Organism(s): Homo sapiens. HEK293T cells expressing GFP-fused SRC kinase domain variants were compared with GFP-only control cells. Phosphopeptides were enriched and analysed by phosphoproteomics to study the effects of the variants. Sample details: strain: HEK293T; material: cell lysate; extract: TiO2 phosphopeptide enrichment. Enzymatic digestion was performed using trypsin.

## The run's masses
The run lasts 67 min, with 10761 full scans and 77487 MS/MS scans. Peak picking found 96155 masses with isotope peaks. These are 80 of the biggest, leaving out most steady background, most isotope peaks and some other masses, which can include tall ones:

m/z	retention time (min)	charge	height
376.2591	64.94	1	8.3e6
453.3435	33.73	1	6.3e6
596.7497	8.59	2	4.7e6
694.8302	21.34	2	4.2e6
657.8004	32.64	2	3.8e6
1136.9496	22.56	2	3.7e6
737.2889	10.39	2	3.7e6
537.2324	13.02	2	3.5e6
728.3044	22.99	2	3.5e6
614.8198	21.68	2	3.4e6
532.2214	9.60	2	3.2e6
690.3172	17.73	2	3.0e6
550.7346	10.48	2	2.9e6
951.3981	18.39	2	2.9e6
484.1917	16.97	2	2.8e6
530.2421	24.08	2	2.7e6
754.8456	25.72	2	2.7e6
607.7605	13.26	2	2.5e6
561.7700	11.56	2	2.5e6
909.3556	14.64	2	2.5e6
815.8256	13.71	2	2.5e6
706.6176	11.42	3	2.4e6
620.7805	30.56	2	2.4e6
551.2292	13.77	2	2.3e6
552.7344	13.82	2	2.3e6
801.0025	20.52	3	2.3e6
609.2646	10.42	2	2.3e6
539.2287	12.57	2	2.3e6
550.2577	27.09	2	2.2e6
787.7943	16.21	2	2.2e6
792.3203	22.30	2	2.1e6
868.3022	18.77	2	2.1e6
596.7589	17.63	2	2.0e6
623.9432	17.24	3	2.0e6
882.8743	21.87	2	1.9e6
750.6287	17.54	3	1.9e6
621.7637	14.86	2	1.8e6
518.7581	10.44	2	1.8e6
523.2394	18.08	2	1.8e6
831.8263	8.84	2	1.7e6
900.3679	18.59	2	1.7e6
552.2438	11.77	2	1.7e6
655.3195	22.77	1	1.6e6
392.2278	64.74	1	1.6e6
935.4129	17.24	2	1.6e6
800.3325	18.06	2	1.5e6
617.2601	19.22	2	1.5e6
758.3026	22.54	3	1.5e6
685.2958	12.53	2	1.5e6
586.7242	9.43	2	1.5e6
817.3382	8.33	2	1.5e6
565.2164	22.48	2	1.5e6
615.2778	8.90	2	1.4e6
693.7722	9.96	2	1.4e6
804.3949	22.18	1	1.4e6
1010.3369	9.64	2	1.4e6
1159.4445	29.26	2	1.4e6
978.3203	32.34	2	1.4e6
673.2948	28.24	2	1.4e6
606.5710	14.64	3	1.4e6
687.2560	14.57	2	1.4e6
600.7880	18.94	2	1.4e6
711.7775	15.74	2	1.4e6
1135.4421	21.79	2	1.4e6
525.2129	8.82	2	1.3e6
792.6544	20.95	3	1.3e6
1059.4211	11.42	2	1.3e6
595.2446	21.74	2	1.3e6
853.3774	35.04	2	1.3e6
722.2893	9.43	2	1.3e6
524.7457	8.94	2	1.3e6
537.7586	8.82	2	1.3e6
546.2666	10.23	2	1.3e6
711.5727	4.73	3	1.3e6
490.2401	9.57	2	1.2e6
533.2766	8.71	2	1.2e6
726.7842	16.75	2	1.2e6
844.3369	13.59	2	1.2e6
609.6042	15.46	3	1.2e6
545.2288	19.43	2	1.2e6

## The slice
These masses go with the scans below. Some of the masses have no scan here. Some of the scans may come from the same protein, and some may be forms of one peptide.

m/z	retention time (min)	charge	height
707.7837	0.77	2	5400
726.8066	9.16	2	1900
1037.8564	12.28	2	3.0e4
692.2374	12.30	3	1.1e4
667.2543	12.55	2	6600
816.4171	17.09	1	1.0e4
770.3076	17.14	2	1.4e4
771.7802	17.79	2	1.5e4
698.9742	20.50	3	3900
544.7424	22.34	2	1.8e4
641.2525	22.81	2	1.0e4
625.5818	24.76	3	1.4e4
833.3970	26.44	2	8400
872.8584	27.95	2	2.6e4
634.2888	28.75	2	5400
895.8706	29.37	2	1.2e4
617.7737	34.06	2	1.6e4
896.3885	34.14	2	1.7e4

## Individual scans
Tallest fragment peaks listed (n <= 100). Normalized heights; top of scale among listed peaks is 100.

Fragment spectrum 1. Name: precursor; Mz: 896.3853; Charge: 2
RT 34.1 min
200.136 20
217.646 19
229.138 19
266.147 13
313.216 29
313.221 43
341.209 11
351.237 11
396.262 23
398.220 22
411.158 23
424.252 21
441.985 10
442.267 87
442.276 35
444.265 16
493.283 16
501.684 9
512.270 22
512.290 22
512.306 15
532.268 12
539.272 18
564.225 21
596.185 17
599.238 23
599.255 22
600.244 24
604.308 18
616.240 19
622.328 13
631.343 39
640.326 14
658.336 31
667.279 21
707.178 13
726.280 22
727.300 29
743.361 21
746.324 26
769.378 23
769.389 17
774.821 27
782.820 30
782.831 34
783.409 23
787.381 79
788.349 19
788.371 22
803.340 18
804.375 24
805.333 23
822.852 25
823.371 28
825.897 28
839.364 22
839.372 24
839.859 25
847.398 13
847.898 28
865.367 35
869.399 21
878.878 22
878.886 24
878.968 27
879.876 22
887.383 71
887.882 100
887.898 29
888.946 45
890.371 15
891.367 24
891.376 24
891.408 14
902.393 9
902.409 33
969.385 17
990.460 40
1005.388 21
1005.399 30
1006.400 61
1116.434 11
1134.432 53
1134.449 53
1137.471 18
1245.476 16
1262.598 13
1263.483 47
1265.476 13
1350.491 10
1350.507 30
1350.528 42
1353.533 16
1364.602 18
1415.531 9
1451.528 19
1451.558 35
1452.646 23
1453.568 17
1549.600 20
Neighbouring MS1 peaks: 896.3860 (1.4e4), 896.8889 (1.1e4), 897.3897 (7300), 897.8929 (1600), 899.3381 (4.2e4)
Possible identities:
1. GGLLTSEEDSGFSTS(ph)PK: 0.95
Peaks accounted for:
200.136 → a3
411.158 → y3
424.252 → b5-H2O
442.267 → b5
599.238 → y5
640.326 → b7-H2O
658.336 → b7
726.280 → y13++
746.324 → y6
769.378 → b8-H2O
782.820 → y14++
787.381 → b8
803.340 → y7
839.364 → y15++
839.859 → y15++ isotope
847.398 → p-H3PO4++
887.383 → p-H2O++
887.882 → p-NH3++
890.371 → y8
902.409 → b9
1005.388 → y9
1116.434 → y10-H2O
1134.432 → y10
1245.476 → y11-H2O
1263.483 → y11
1350.507 → y12
1451.558 → y13

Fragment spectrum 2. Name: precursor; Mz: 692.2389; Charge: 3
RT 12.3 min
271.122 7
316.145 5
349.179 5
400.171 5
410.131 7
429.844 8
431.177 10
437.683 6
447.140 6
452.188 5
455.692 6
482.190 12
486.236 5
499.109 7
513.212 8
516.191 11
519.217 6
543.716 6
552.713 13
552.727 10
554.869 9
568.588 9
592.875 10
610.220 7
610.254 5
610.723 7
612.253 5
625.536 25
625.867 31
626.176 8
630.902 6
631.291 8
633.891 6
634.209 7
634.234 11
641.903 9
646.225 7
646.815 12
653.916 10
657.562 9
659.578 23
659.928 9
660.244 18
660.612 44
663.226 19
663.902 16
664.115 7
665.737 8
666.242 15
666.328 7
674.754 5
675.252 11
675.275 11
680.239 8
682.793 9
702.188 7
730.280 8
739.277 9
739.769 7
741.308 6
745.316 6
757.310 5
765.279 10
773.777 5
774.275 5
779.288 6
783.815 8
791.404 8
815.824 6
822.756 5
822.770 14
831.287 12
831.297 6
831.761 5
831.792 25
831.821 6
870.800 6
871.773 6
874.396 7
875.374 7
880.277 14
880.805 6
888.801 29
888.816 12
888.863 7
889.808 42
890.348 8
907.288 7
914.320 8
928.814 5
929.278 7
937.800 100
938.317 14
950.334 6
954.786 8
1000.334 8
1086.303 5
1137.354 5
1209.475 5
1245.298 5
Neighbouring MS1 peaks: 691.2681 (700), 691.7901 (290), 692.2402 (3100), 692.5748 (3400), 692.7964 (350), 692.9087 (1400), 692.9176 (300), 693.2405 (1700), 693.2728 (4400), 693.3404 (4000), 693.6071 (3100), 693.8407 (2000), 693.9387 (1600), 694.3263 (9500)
Possible identities:
1. SLDDS(ph)EEDDDEDSGHSSR: 0.98
Peaks accounted for:
316.145 → b3
349.179 → y3
431.177 → b4
437.683 → y8++
486.236 → y4
543.716 → y10-H2O++
552.713 → y10++
610.220 → y11++
610.723 → y11++ isotope
659.578 → p-H3PO4+++
663.226 → y17+++
665.737 → y12-H2O++
666.242 → y12-NH3++
674.754 → y12++
739.277 → y13++
745.316 → y7
773.777 → y14-H3PO4++
774.275 → y14-H3PO4++ isotope
822.770 → y14++
831.297 → y15-H3PO4++
871.773 → y15-NH3++
880.277 → y15++
888.801 → y16-H3PO4++
907.288 → b16++
929.278 → y16-NH3++
937.800 → y16++
1086.303 → b9

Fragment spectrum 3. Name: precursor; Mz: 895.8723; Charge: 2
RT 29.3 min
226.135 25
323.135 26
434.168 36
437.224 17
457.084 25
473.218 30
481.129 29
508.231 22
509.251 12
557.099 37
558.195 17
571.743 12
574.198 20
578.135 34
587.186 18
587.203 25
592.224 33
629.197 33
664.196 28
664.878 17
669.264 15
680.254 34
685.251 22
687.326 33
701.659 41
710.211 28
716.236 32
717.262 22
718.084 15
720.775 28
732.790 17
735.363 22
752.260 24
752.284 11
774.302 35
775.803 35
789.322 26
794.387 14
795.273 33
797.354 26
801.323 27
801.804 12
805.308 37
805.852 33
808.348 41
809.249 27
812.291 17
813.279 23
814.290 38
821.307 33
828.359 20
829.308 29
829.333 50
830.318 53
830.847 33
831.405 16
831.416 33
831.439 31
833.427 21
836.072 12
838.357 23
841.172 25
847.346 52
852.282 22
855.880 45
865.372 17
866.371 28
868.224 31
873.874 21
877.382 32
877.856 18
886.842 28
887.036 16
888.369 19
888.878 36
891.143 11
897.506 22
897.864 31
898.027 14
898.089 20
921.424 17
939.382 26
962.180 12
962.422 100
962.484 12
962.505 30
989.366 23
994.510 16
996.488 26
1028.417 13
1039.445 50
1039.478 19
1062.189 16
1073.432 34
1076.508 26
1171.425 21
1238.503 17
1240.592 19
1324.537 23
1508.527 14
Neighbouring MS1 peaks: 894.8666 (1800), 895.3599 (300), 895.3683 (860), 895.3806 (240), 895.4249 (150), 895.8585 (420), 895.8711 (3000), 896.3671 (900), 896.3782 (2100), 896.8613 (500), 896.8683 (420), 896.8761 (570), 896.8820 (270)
Possible identities:
1. DKNDY(ph)LPLY(ph)SSSTK: 0.99
Peaks accounted for:
509.251 → y5
685.251 → b10++
716.236 → b5
752.284 → y6
774.302 → y12++
812.291 → b6-NH3
814.290 → b13-NH3++
829.308 → b6
829.333 → y13-H2O++
838.357 → y13++
847.346 → y7-H2O
865.372 → y7
962.422 → y8
1039.445 → b8

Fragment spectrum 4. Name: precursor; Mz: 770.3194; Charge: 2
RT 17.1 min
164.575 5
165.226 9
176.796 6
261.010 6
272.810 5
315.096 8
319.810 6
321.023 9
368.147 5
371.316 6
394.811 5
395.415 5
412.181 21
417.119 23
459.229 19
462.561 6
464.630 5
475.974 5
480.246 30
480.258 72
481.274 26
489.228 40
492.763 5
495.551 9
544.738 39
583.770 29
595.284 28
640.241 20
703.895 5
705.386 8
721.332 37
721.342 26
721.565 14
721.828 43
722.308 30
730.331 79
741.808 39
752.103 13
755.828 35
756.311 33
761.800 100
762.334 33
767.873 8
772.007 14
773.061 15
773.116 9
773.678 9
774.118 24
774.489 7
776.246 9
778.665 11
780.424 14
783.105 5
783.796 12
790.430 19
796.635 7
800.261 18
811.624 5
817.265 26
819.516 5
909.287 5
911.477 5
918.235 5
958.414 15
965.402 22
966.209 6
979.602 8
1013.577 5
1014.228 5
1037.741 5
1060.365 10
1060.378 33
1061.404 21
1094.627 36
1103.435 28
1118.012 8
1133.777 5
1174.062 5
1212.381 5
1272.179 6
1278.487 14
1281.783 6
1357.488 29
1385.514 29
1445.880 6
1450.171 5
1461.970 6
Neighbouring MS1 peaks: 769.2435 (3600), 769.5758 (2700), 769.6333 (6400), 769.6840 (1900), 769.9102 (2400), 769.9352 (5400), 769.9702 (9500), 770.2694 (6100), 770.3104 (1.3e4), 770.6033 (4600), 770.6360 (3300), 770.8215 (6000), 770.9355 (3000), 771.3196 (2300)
Possible identities:
1. RSENSY(ph)QDAFSR: 0.70
2. RSENS(ph)YQDAFSR: 0.10
3. RS(ph)ENSYQDAFSR: 0.05
4. none of these: 0.15
The peaks do not settle the modification site.
Peaks accounted for, assuming the first:
480.258 → y4
595.284 → y5
640.241 → y10-NH3++
721.332 → p-H3PO4++
721.828 → p-H3PO4++ isotope
761.800 → p-NH3++
800.261 → b6-NH3
1060.378 → b8
1278.487 → b10

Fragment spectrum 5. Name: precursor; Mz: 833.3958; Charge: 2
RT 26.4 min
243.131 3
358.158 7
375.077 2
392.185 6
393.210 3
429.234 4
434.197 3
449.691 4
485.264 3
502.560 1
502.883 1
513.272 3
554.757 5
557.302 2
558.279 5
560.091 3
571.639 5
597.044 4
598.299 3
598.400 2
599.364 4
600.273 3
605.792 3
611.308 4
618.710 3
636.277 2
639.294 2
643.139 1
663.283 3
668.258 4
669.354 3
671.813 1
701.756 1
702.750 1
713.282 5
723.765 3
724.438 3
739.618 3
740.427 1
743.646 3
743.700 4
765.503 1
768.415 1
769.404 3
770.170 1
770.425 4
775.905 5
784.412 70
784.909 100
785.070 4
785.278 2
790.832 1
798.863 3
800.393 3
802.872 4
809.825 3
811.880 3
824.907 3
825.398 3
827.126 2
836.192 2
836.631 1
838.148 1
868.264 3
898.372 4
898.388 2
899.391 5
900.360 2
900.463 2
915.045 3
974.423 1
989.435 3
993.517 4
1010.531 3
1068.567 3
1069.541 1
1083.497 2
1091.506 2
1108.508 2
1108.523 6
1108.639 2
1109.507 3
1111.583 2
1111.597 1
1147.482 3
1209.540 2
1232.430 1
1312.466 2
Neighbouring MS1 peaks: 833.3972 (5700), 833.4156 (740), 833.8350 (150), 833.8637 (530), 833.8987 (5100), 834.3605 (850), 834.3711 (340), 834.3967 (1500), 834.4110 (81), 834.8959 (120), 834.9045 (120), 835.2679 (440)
Possible identities:
1. IEDVTPIPS(ph)DSTRR: 0.65
2. IEDVTPIPSDS(ph)TRR: 0.20
3. IEDVTPIPSDST(ph)RR: 0.05
The peaks do not settle the modification site.
Peaks accounted for, assuming the first:
243.131 → b2
358.158 → b3
449.691 → y7++
554.757 → y9++
558.279 → b5
768.415 → b7
784.412 → p-H3PO4++
784.909 → p-H3PO4++ isotope
800.393 → y7-H3PO4
898.372 → y7
1010.531 → y9-H3PO4
1108.508 → y9
1111.583 → y10-H3PO4
1147.482 → b10
1209.540 → y10

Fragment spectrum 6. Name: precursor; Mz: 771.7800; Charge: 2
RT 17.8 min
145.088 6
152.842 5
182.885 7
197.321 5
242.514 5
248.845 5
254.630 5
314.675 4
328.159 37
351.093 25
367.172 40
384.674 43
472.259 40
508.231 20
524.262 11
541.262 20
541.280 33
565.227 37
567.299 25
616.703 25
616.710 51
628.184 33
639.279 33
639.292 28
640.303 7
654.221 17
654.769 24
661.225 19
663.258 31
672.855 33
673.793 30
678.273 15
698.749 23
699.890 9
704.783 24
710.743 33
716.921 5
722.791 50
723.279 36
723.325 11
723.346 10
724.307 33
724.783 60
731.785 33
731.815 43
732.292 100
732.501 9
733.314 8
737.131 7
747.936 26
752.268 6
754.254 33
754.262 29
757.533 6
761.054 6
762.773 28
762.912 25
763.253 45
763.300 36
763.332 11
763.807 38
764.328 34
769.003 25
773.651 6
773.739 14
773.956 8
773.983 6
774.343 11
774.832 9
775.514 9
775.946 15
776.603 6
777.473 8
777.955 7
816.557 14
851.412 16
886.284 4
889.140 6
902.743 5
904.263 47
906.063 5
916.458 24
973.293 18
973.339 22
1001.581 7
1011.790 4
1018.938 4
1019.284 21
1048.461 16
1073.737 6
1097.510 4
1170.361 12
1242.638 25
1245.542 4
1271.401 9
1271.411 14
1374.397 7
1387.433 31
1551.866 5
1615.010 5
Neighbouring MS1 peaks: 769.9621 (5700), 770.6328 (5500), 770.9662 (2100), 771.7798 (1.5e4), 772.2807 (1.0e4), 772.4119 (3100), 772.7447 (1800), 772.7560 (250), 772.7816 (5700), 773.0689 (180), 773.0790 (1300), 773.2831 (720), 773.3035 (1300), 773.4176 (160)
Possible identities:
1. FYGRDY(ph)EY(ph)NR: 0.90
Peaks accounted for:
524.262 → b4
616.710 → y8++
639.292 → b5
661.225 → y4
722.791 → p-H3PO4++
762.773 → p-H2O++
763.253 → p-NH3++
904.263 → y5
1019.284 → y6

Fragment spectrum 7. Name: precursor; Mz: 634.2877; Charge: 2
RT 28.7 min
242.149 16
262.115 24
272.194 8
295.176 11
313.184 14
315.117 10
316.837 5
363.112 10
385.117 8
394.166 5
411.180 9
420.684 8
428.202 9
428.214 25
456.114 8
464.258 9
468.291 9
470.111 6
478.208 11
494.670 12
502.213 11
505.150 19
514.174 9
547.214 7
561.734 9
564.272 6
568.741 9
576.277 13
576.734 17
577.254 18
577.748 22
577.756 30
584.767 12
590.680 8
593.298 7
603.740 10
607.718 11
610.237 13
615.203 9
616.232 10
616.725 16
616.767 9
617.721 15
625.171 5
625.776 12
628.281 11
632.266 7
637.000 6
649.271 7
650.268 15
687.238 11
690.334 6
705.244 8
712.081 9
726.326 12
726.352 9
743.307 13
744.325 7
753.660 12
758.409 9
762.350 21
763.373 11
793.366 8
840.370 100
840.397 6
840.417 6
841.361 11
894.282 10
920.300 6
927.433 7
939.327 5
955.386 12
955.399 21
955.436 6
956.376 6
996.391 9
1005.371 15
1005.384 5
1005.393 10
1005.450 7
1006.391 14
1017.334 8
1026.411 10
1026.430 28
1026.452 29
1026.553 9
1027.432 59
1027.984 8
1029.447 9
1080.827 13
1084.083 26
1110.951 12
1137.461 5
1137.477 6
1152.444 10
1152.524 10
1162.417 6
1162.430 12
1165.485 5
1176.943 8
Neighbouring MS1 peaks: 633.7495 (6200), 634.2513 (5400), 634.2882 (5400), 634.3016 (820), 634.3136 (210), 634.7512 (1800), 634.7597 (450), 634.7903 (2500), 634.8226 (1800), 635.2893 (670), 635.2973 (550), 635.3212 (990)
Possible identities:
1. IQADPDY(ph)LPR: 0.99
Peaks accounted for:
242.149 → b2
295.176 → b3-H2O
313.184 → b3
411.180 → b4-NH3
420.684 → y6++
428.214 → b4
456.114 → int(PDY(ph))
478.208 → y7++
568.741 → y9-H2O++
577.748 → y9++
625.776 → p-NH3++
628.281 → y4
743.307 → y5
840.370 → y6
955.386 → y7
996.391 → b8
1026.430 → y8
1137.461 → y9-NH3

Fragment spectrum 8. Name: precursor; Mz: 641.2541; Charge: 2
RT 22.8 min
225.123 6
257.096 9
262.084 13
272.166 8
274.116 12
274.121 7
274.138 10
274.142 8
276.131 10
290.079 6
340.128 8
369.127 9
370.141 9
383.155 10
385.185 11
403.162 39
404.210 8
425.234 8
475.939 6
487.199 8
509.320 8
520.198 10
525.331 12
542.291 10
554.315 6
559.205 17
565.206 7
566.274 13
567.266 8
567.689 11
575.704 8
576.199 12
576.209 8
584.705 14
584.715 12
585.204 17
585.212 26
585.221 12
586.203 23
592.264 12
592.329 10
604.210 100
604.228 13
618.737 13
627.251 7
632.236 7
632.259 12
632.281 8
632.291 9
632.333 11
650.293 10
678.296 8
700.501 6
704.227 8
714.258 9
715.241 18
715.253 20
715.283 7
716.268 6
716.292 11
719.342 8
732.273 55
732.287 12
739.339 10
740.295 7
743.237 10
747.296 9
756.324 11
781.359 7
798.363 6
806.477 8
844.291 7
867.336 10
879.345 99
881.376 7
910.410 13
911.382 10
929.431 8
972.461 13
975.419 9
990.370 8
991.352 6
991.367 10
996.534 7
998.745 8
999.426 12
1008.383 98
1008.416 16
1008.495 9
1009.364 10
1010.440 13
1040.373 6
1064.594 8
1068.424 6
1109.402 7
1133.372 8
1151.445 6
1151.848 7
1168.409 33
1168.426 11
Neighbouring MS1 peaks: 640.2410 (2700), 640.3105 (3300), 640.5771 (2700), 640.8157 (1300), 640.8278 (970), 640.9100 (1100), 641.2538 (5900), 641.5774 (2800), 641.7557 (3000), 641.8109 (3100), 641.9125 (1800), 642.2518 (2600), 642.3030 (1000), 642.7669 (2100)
Possible identities:
1. LC(cam)EFQEY(ph)GR: 0.99
Peaks accounted for:
262.084 → int(C(cam)E-CO)
274.121 → b2
290.079 → int(C(cam)E)
403.162 → b3
565.206 → int(C(cam)EFQ)
575.704 → y8-H2O++
576.199 → y8-NH3++
576.209 → y8-H2O++ isotope
584.705 → y8++
585.204 → y8++ isotope
586.203 → y4-H2O
592.264 → p-H3PO4++
604.210 → y4
632.236 → p-H2O++
650.293 → a5
678.296 → b5
714.258 → y5-H2O
715.241 → y5-NH3
732.273 → y5
879.345 → y6
990.370 → y7-H2O
991.352 → y7-NH3
1008.383 → y7
1168.409 → y8

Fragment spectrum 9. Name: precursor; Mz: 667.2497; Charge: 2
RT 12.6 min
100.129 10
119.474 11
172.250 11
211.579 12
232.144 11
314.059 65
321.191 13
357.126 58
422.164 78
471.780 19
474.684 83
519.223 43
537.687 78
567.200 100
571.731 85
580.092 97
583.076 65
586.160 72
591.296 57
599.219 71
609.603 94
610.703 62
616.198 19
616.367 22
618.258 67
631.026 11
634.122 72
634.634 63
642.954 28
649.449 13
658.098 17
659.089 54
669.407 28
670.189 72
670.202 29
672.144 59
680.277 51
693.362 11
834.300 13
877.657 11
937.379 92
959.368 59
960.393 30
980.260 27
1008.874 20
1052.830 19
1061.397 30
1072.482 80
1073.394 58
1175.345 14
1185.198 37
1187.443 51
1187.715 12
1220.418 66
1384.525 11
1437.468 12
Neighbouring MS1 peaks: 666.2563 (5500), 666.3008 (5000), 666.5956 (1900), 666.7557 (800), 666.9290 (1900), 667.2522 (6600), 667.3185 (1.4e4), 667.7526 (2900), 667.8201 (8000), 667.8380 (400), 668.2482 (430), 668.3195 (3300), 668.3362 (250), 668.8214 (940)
Possible identities:
1. LY(ph)SY(ph)KPC(cam)DK: 0.90
Peaks accounted for:
357.126 → b2
422.164 → y3
519.223 → y4
610.703 → y8++
618.258 → p-H3PO4++
959.368 → y7-H2O
1220.418 → y8

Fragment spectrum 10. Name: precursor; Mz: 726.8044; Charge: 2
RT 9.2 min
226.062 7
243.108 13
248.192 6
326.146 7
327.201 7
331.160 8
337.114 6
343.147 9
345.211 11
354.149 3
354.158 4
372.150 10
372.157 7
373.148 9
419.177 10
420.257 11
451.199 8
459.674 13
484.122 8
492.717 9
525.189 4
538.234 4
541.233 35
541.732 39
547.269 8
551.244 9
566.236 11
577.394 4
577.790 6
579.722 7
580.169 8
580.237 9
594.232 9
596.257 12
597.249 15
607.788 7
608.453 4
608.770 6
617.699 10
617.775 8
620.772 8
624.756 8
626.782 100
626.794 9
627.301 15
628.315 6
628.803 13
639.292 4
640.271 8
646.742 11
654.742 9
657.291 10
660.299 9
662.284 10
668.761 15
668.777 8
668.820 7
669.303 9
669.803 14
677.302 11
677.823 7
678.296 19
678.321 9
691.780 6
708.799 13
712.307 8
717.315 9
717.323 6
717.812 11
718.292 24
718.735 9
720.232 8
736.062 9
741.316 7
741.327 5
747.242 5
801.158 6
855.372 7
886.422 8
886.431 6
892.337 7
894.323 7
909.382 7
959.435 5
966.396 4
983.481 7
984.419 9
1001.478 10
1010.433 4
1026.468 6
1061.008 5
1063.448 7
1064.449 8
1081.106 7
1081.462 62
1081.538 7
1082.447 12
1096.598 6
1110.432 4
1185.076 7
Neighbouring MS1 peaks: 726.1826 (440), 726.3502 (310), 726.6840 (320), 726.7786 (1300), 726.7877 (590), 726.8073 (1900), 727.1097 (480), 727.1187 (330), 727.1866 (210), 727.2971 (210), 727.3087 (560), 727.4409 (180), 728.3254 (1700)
Possible identities:
1. ENQPENSQT(ph)PTK: 0.65
2. ENQPENS(ph)QTPTK: 0.25
3. ENQPENSQTPT(ph)K: 0.05
The peaks do not settle the modification site.
Peaks accounted for, assuming the first:
327.201 → y3-H2O
345.211 → y3
372.150 → b3
419.177 → y7-H2O++
451.199 → b4-H2O
541.233 → y9++
541.732 → y9++ isotope
580.237 → b5-H2O
596.257 → y10-H2O++
662.284 → y11++
677.823 → p-H3PO4++
678.321 → p-H3PO4++ isotope
717.812 → p-H2O++
718.292 → p-NH3++
741.316 → y6
855.372 → y7
886.431 → y8-H3PO4
909.382 → b8-H2O
966.396 → y8-H2O
983.481 → y9-H3PO4
984.419 → y8
1010.433 → b9-H3PO4
1063.448 → y9-H2O
1064.449 → y9-NH3
1081.462 → y9

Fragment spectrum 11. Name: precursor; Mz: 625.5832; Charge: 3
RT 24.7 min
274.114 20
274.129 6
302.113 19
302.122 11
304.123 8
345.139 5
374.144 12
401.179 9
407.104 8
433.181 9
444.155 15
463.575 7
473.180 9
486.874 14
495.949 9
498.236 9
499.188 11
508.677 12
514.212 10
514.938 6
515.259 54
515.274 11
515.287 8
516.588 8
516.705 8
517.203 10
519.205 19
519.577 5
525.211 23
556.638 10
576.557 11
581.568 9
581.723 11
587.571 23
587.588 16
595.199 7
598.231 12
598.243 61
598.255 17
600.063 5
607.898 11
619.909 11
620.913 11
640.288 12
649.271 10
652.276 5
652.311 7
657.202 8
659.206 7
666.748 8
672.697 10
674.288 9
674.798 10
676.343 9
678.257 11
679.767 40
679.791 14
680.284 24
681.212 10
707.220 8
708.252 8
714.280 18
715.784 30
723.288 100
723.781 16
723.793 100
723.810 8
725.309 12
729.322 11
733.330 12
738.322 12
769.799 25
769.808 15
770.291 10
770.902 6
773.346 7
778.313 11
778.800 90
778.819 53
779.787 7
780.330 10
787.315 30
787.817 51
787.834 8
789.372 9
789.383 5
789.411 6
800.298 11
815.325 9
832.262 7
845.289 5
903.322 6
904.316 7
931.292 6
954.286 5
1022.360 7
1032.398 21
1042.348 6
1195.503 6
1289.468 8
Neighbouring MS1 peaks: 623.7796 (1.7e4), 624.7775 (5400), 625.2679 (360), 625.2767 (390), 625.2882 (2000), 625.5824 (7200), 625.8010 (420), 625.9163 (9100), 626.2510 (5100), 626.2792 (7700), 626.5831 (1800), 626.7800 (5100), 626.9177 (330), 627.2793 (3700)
Possible identities:
1. DWQSYYY(ph)HHPQDR: 0.98
Peaks accounted for:
274.114 → a2
302.113 → b2
401.179 → y3-NH3
498.236 → y4-NH3
499.188 → b4-H2O
515.259 → y4
516.705 → y7++
517.203 → b4
525.211 → y11+++
598.243 → y8++
619.909 → p-NH3+++
652.311 → y5
679.767 → y9++
681.212 → int(YY(ph)HH)
707.220 → int(YYY(ph)H)
714.280 → y10-H2O++
723.288 → y10++
723.793 → y10++ isotope
778.313 → y11-H2O++
778.800 → y11-NH3++
787.315 → y11++
787.817 → y11++ isotope
789.372 → y6
1032.398 → y7

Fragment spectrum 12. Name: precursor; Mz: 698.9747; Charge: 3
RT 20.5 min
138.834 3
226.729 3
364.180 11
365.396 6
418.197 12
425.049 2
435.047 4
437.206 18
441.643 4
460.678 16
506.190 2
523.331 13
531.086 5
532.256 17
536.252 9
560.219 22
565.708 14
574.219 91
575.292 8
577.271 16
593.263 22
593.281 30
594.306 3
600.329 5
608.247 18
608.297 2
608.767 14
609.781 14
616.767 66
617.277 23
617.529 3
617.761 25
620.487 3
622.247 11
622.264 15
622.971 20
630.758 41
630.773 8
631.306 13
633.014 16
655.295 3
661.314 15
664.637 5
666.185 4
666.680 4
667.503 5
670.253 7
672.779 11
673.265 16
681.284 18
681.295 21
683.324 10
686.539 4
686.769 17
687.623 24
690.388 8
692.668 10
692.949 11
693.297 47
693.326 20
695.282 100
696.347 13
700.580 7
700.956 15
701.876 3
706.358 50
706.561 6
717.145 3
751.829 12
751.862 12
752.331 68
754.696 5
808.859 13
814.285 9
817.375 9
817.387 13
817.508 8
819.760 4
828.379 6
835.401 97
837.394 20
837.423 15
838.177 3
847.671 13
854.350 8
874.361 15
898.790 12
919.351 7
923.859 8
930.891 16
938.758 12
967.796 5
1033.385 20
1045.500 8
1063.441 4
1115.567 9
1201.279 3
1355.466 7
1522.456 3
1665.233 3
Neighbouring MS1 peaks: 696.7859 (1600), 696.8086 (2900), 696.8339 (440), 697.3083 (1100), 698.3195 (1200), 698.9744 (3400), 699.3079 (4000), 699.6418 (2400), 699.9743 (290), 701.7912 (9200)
Possible identities:
1. TGVHHY(ph)SGNNIELGTAC(cam)GK: 0.90
Peaks accounted for:
418.197 → y8++
532.256 → b5
536.252 → y5
565.708 → b10-NH3++
574.219 → b10++
593.263 → y6
608.297 → y12-H2O++
622.247 → b11-NH3++
630.758 → b11++
686.769 → b12-NH3++
693.297 → p-NH3+++
695.282 → b12++
706.358 → y7
751.829 → b13++
817.387 → y8-H2O
835.401 → y8
919.351 → b8
1033.385 → b9
1045.500 → y10-NH3

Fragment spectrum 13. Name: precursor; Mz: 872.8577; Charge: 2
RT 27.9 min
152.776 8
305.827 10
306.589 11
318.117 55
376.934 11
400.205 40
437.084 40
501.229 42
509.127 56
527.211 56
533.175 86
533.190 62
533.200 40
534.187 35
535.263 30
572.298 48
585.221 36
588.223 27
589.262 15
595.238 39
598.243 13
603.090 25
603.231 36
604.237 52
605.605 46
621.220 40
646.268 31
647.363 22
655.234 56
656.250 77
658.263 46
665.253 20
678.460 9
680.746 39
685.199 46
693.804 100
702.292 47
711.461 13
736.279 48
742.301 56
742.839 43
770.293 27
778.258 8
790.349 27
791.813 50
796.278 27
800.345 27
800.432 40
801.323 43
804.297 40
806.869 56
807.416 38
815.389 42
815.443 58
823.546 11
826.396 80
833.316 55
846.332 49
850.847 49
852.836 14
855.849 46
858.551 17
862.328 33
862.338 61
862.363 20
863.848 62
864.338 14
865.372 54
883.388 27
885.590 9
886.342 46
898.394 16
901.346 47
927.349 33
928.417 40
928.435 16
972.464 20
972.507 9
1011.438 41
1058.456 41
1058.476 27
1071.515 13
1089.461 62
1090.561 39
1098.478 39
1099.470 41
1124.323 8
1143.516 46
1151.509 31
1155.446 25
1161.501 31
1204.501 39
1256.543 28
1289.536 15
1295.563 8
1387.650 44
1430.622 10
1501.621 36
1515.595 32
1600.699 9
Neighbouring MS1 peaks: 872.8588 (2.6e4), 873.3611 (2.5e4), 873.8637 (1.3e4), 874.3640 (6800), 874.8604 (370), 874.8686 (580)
Possible identities:
1. ENDPEANIDTIY(ph)DR: 0.99
Peaks accounted for:
533.175 → y3
585.221 → b5
646.268 → y4
656.250 → b6
693.804 → y11++
742.301 → y12-H2O++
770.293 → b7
862.338 → y6
863.848 → p-H2O++
864.338 → p-NH3++
865.372 → b8-H2O
883.388 → b8
1089.461 → y8
1099.470 → b10
1289.536 → y10
1501.621 → y12

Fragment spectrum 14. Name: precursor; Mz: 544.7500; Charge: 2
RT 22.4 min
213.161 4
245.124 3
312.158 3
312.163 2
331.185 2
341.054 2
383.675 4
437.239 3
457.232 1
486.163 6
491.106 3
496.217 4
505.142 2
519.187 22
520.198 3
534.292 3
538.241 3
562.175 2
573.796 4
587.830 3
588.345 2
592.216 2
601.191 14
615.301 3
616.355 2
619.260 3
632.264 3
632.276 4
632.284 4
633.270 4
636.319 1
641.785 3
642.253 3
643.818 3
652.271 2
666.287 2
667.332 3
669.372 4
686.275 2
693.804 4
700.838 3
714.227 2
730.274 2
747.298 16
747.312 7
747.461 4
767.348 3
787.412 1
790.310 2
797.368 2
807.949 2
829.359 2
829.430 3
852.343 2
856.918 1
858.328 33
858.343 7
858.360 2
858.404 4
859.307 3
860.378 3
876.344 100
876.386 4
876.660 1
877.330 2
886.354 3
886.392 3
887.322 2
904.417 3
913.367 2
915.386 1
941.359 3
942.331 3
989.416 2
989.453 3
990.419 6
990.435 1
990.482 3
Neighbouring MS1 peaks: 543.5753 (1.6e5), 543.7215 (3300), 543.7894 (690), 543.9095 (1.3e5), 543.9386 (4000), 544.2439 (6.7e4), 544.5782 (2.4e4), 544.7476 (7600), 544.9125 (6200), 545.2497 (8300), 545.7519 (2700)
Possible identities:
1. VIEDIY(ph)EK: 0.99
Peaks accounted for:
213.161 → b2
457.232 → b4
486.163 → int(IY(ph)E)
519.187 → y3
601.191 → int(EDIY(ph))
632.264 → y4
730.274 → y5-NH3
747.298 → y5
858.328 → y6-H2O
859.307 → y6-NH3
876.344 → y6
989.416 → y7

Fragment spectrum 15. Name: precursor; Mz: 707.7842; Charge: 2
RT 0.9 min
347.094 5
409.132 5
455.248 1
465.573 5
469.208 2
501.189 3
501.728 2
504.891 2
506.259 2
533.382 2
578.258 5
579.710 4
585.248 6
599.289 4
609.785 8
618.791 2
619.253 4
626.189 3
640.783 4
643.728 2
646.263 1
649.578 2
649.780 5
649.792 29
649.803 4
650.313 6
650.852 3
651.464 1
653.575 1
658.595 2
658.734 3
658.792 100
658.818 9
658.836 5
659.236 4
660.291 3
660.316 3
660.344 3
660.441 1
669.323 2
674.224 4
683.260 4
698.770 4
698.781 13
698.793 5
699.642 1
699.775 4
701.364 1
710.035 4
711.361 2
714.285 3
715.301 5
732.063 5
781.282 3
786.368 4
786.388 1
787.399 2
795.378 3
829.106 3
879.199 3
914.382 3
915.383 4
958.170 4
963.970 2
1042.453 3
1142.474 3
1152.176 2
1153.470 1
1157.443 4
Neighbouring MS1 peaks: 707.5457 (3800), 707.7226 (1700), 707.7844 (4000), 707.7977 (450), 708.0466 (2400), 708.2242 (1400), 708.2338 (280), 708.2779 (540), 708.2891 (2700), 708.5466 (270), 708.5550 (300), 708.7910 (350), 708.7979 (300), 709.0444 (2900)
Possible identities:
1. EQNEAEERS(ph)SR: 0.55
2. EQNEAEERSS(ph)R: 0.45
The peaks do not settle the modification site.
Peaks accounted for, assuming the first:
501.189 → b4
585.248 → y4
658.792 → p-H3PO4++
683.260 → b6-H2O
698.781 → p-H2O++
714.285 → y5
1142.474 → b10-H3PO4
1157.443 → y9

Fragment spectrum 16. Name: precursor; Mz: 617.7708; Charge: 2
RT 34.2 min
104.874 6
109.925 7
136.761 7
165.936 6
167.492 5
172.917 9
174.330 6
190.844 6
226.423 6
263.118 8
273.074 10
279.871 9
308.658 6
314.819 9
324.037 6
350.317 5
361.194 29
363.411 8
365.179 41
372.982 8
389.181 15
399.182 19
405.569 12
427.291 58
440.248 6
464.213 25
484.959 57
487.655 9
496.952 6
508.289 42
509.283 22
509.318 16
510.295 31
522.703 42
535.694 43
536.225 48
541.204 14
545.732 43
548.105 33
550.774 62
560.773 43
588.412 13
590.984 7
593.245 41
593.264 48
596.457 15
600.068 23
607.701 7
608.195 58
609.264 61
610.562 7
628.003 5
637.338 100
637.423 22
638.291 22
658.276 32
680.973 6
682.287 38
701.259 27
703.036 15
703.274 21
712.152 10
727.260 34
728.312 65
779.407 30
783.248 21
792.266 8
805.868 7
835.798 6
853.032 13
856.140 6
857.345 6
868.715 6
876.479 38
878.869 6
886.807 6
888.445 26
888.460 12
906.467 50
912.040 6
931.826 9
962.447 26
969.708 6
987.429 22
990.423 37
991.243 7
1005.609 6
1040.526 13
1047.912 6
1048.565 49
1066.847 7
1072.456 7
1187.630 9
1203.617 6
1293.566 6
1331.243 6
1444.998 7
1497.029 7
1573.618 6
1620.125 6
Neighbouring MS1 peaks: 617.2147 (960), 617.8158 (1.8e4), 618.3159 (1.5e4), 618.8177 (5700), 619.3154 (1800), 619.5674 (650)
Possible identities:
1. ETSS(ph)LESFVR: 0.50
2. ETS(ph)SLESFVR: 0.35
3. none of these: 0.15
The peaks do not settle the modification site.
Peaks accounted for, assuming the first:
508.289 → y4
609.264 → p-NH3++
637.338 → y5
727.260 → b6
906.467 → y8-H3PO4
962.447 → b9-H3PO4
987.429 → y8-NH3

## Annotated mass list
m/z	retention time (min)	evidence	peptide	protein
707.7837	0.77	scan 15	EQNEAEERS(ph)SR (site uncertain)	ZNF638
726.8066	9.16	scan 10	ENQPENSQT(ph)PTK (site uncertain)	CDC20
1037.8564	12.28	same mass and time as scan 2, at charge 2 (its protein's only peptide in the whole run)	SLDDS(ph)EEDDDEDSGHSSR	PKD2 (rests on one peptide)
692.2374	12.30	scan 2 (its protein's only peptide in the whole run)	SLDDS(ph)EEDDDEDSGHSSR	PKD2 (rests on one peptide)
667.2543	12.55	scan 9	LY(ph)SY(ph)KPC(cam)DK	WRN
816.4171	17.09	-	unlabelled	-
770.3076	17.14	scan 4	RSENSY(ph)QDAFSR (site uncertain)	SETD1A
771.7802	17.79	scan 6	FYGRDY(ph)EY(ph)NR	HNRNPUL2
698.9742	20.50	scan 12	TGVHHY(ph)SGNNIELGTAC(cam)GK	RPL30
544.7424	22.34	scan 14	VIEDIY(ph)EK	AQR
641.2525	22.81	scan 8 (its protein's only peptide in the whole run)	LC(cam)EFQEY(ph)GR	ZNF561 (rests on one peptide)
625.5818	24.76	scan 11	DWQSYYY(ph)HHPQDR	HNRNPUL2
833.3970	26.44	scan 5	IEDVTPIPS(ph)DSTRR (site uncertain)	RPS14
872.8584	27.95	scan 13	ENDPEANIDTIY(ph)DR	ZNF638
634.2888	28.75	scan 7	IQADPDY(ph)LPR	TESK2
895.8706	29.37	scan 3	DKNDY(ph)LPLY(ph)SSSTK	ZNF148
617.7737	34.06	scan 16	ETSS(ph)LESFVR (site uncertain)	HECTD1
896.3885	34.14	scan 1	GGLLTSEEDSGFSTS(ph)PK	ZNF148

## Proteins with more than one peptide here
- Scans 1 and 3: 2 peptides of Zinc finger protein 148 (ZNF148, Q9UQR1). These scans cover residues 292-308 and 341-354 of its 794 residues.
- Scans 6 and 11: 2 peptides of Heterogeneous nuclear ribonucleoprotein U-like protein 2 (HNRNPUL2, Q1KMD3). These scans cover residues 701-710 and 721-733 of its 747 residues.
- Scans 13 and 15: 2 peptides of Zinc finger protein 638 (ZNF638, Q14966). These scans cover residues 996-1009 and 1968-1978 of its 1978 residues.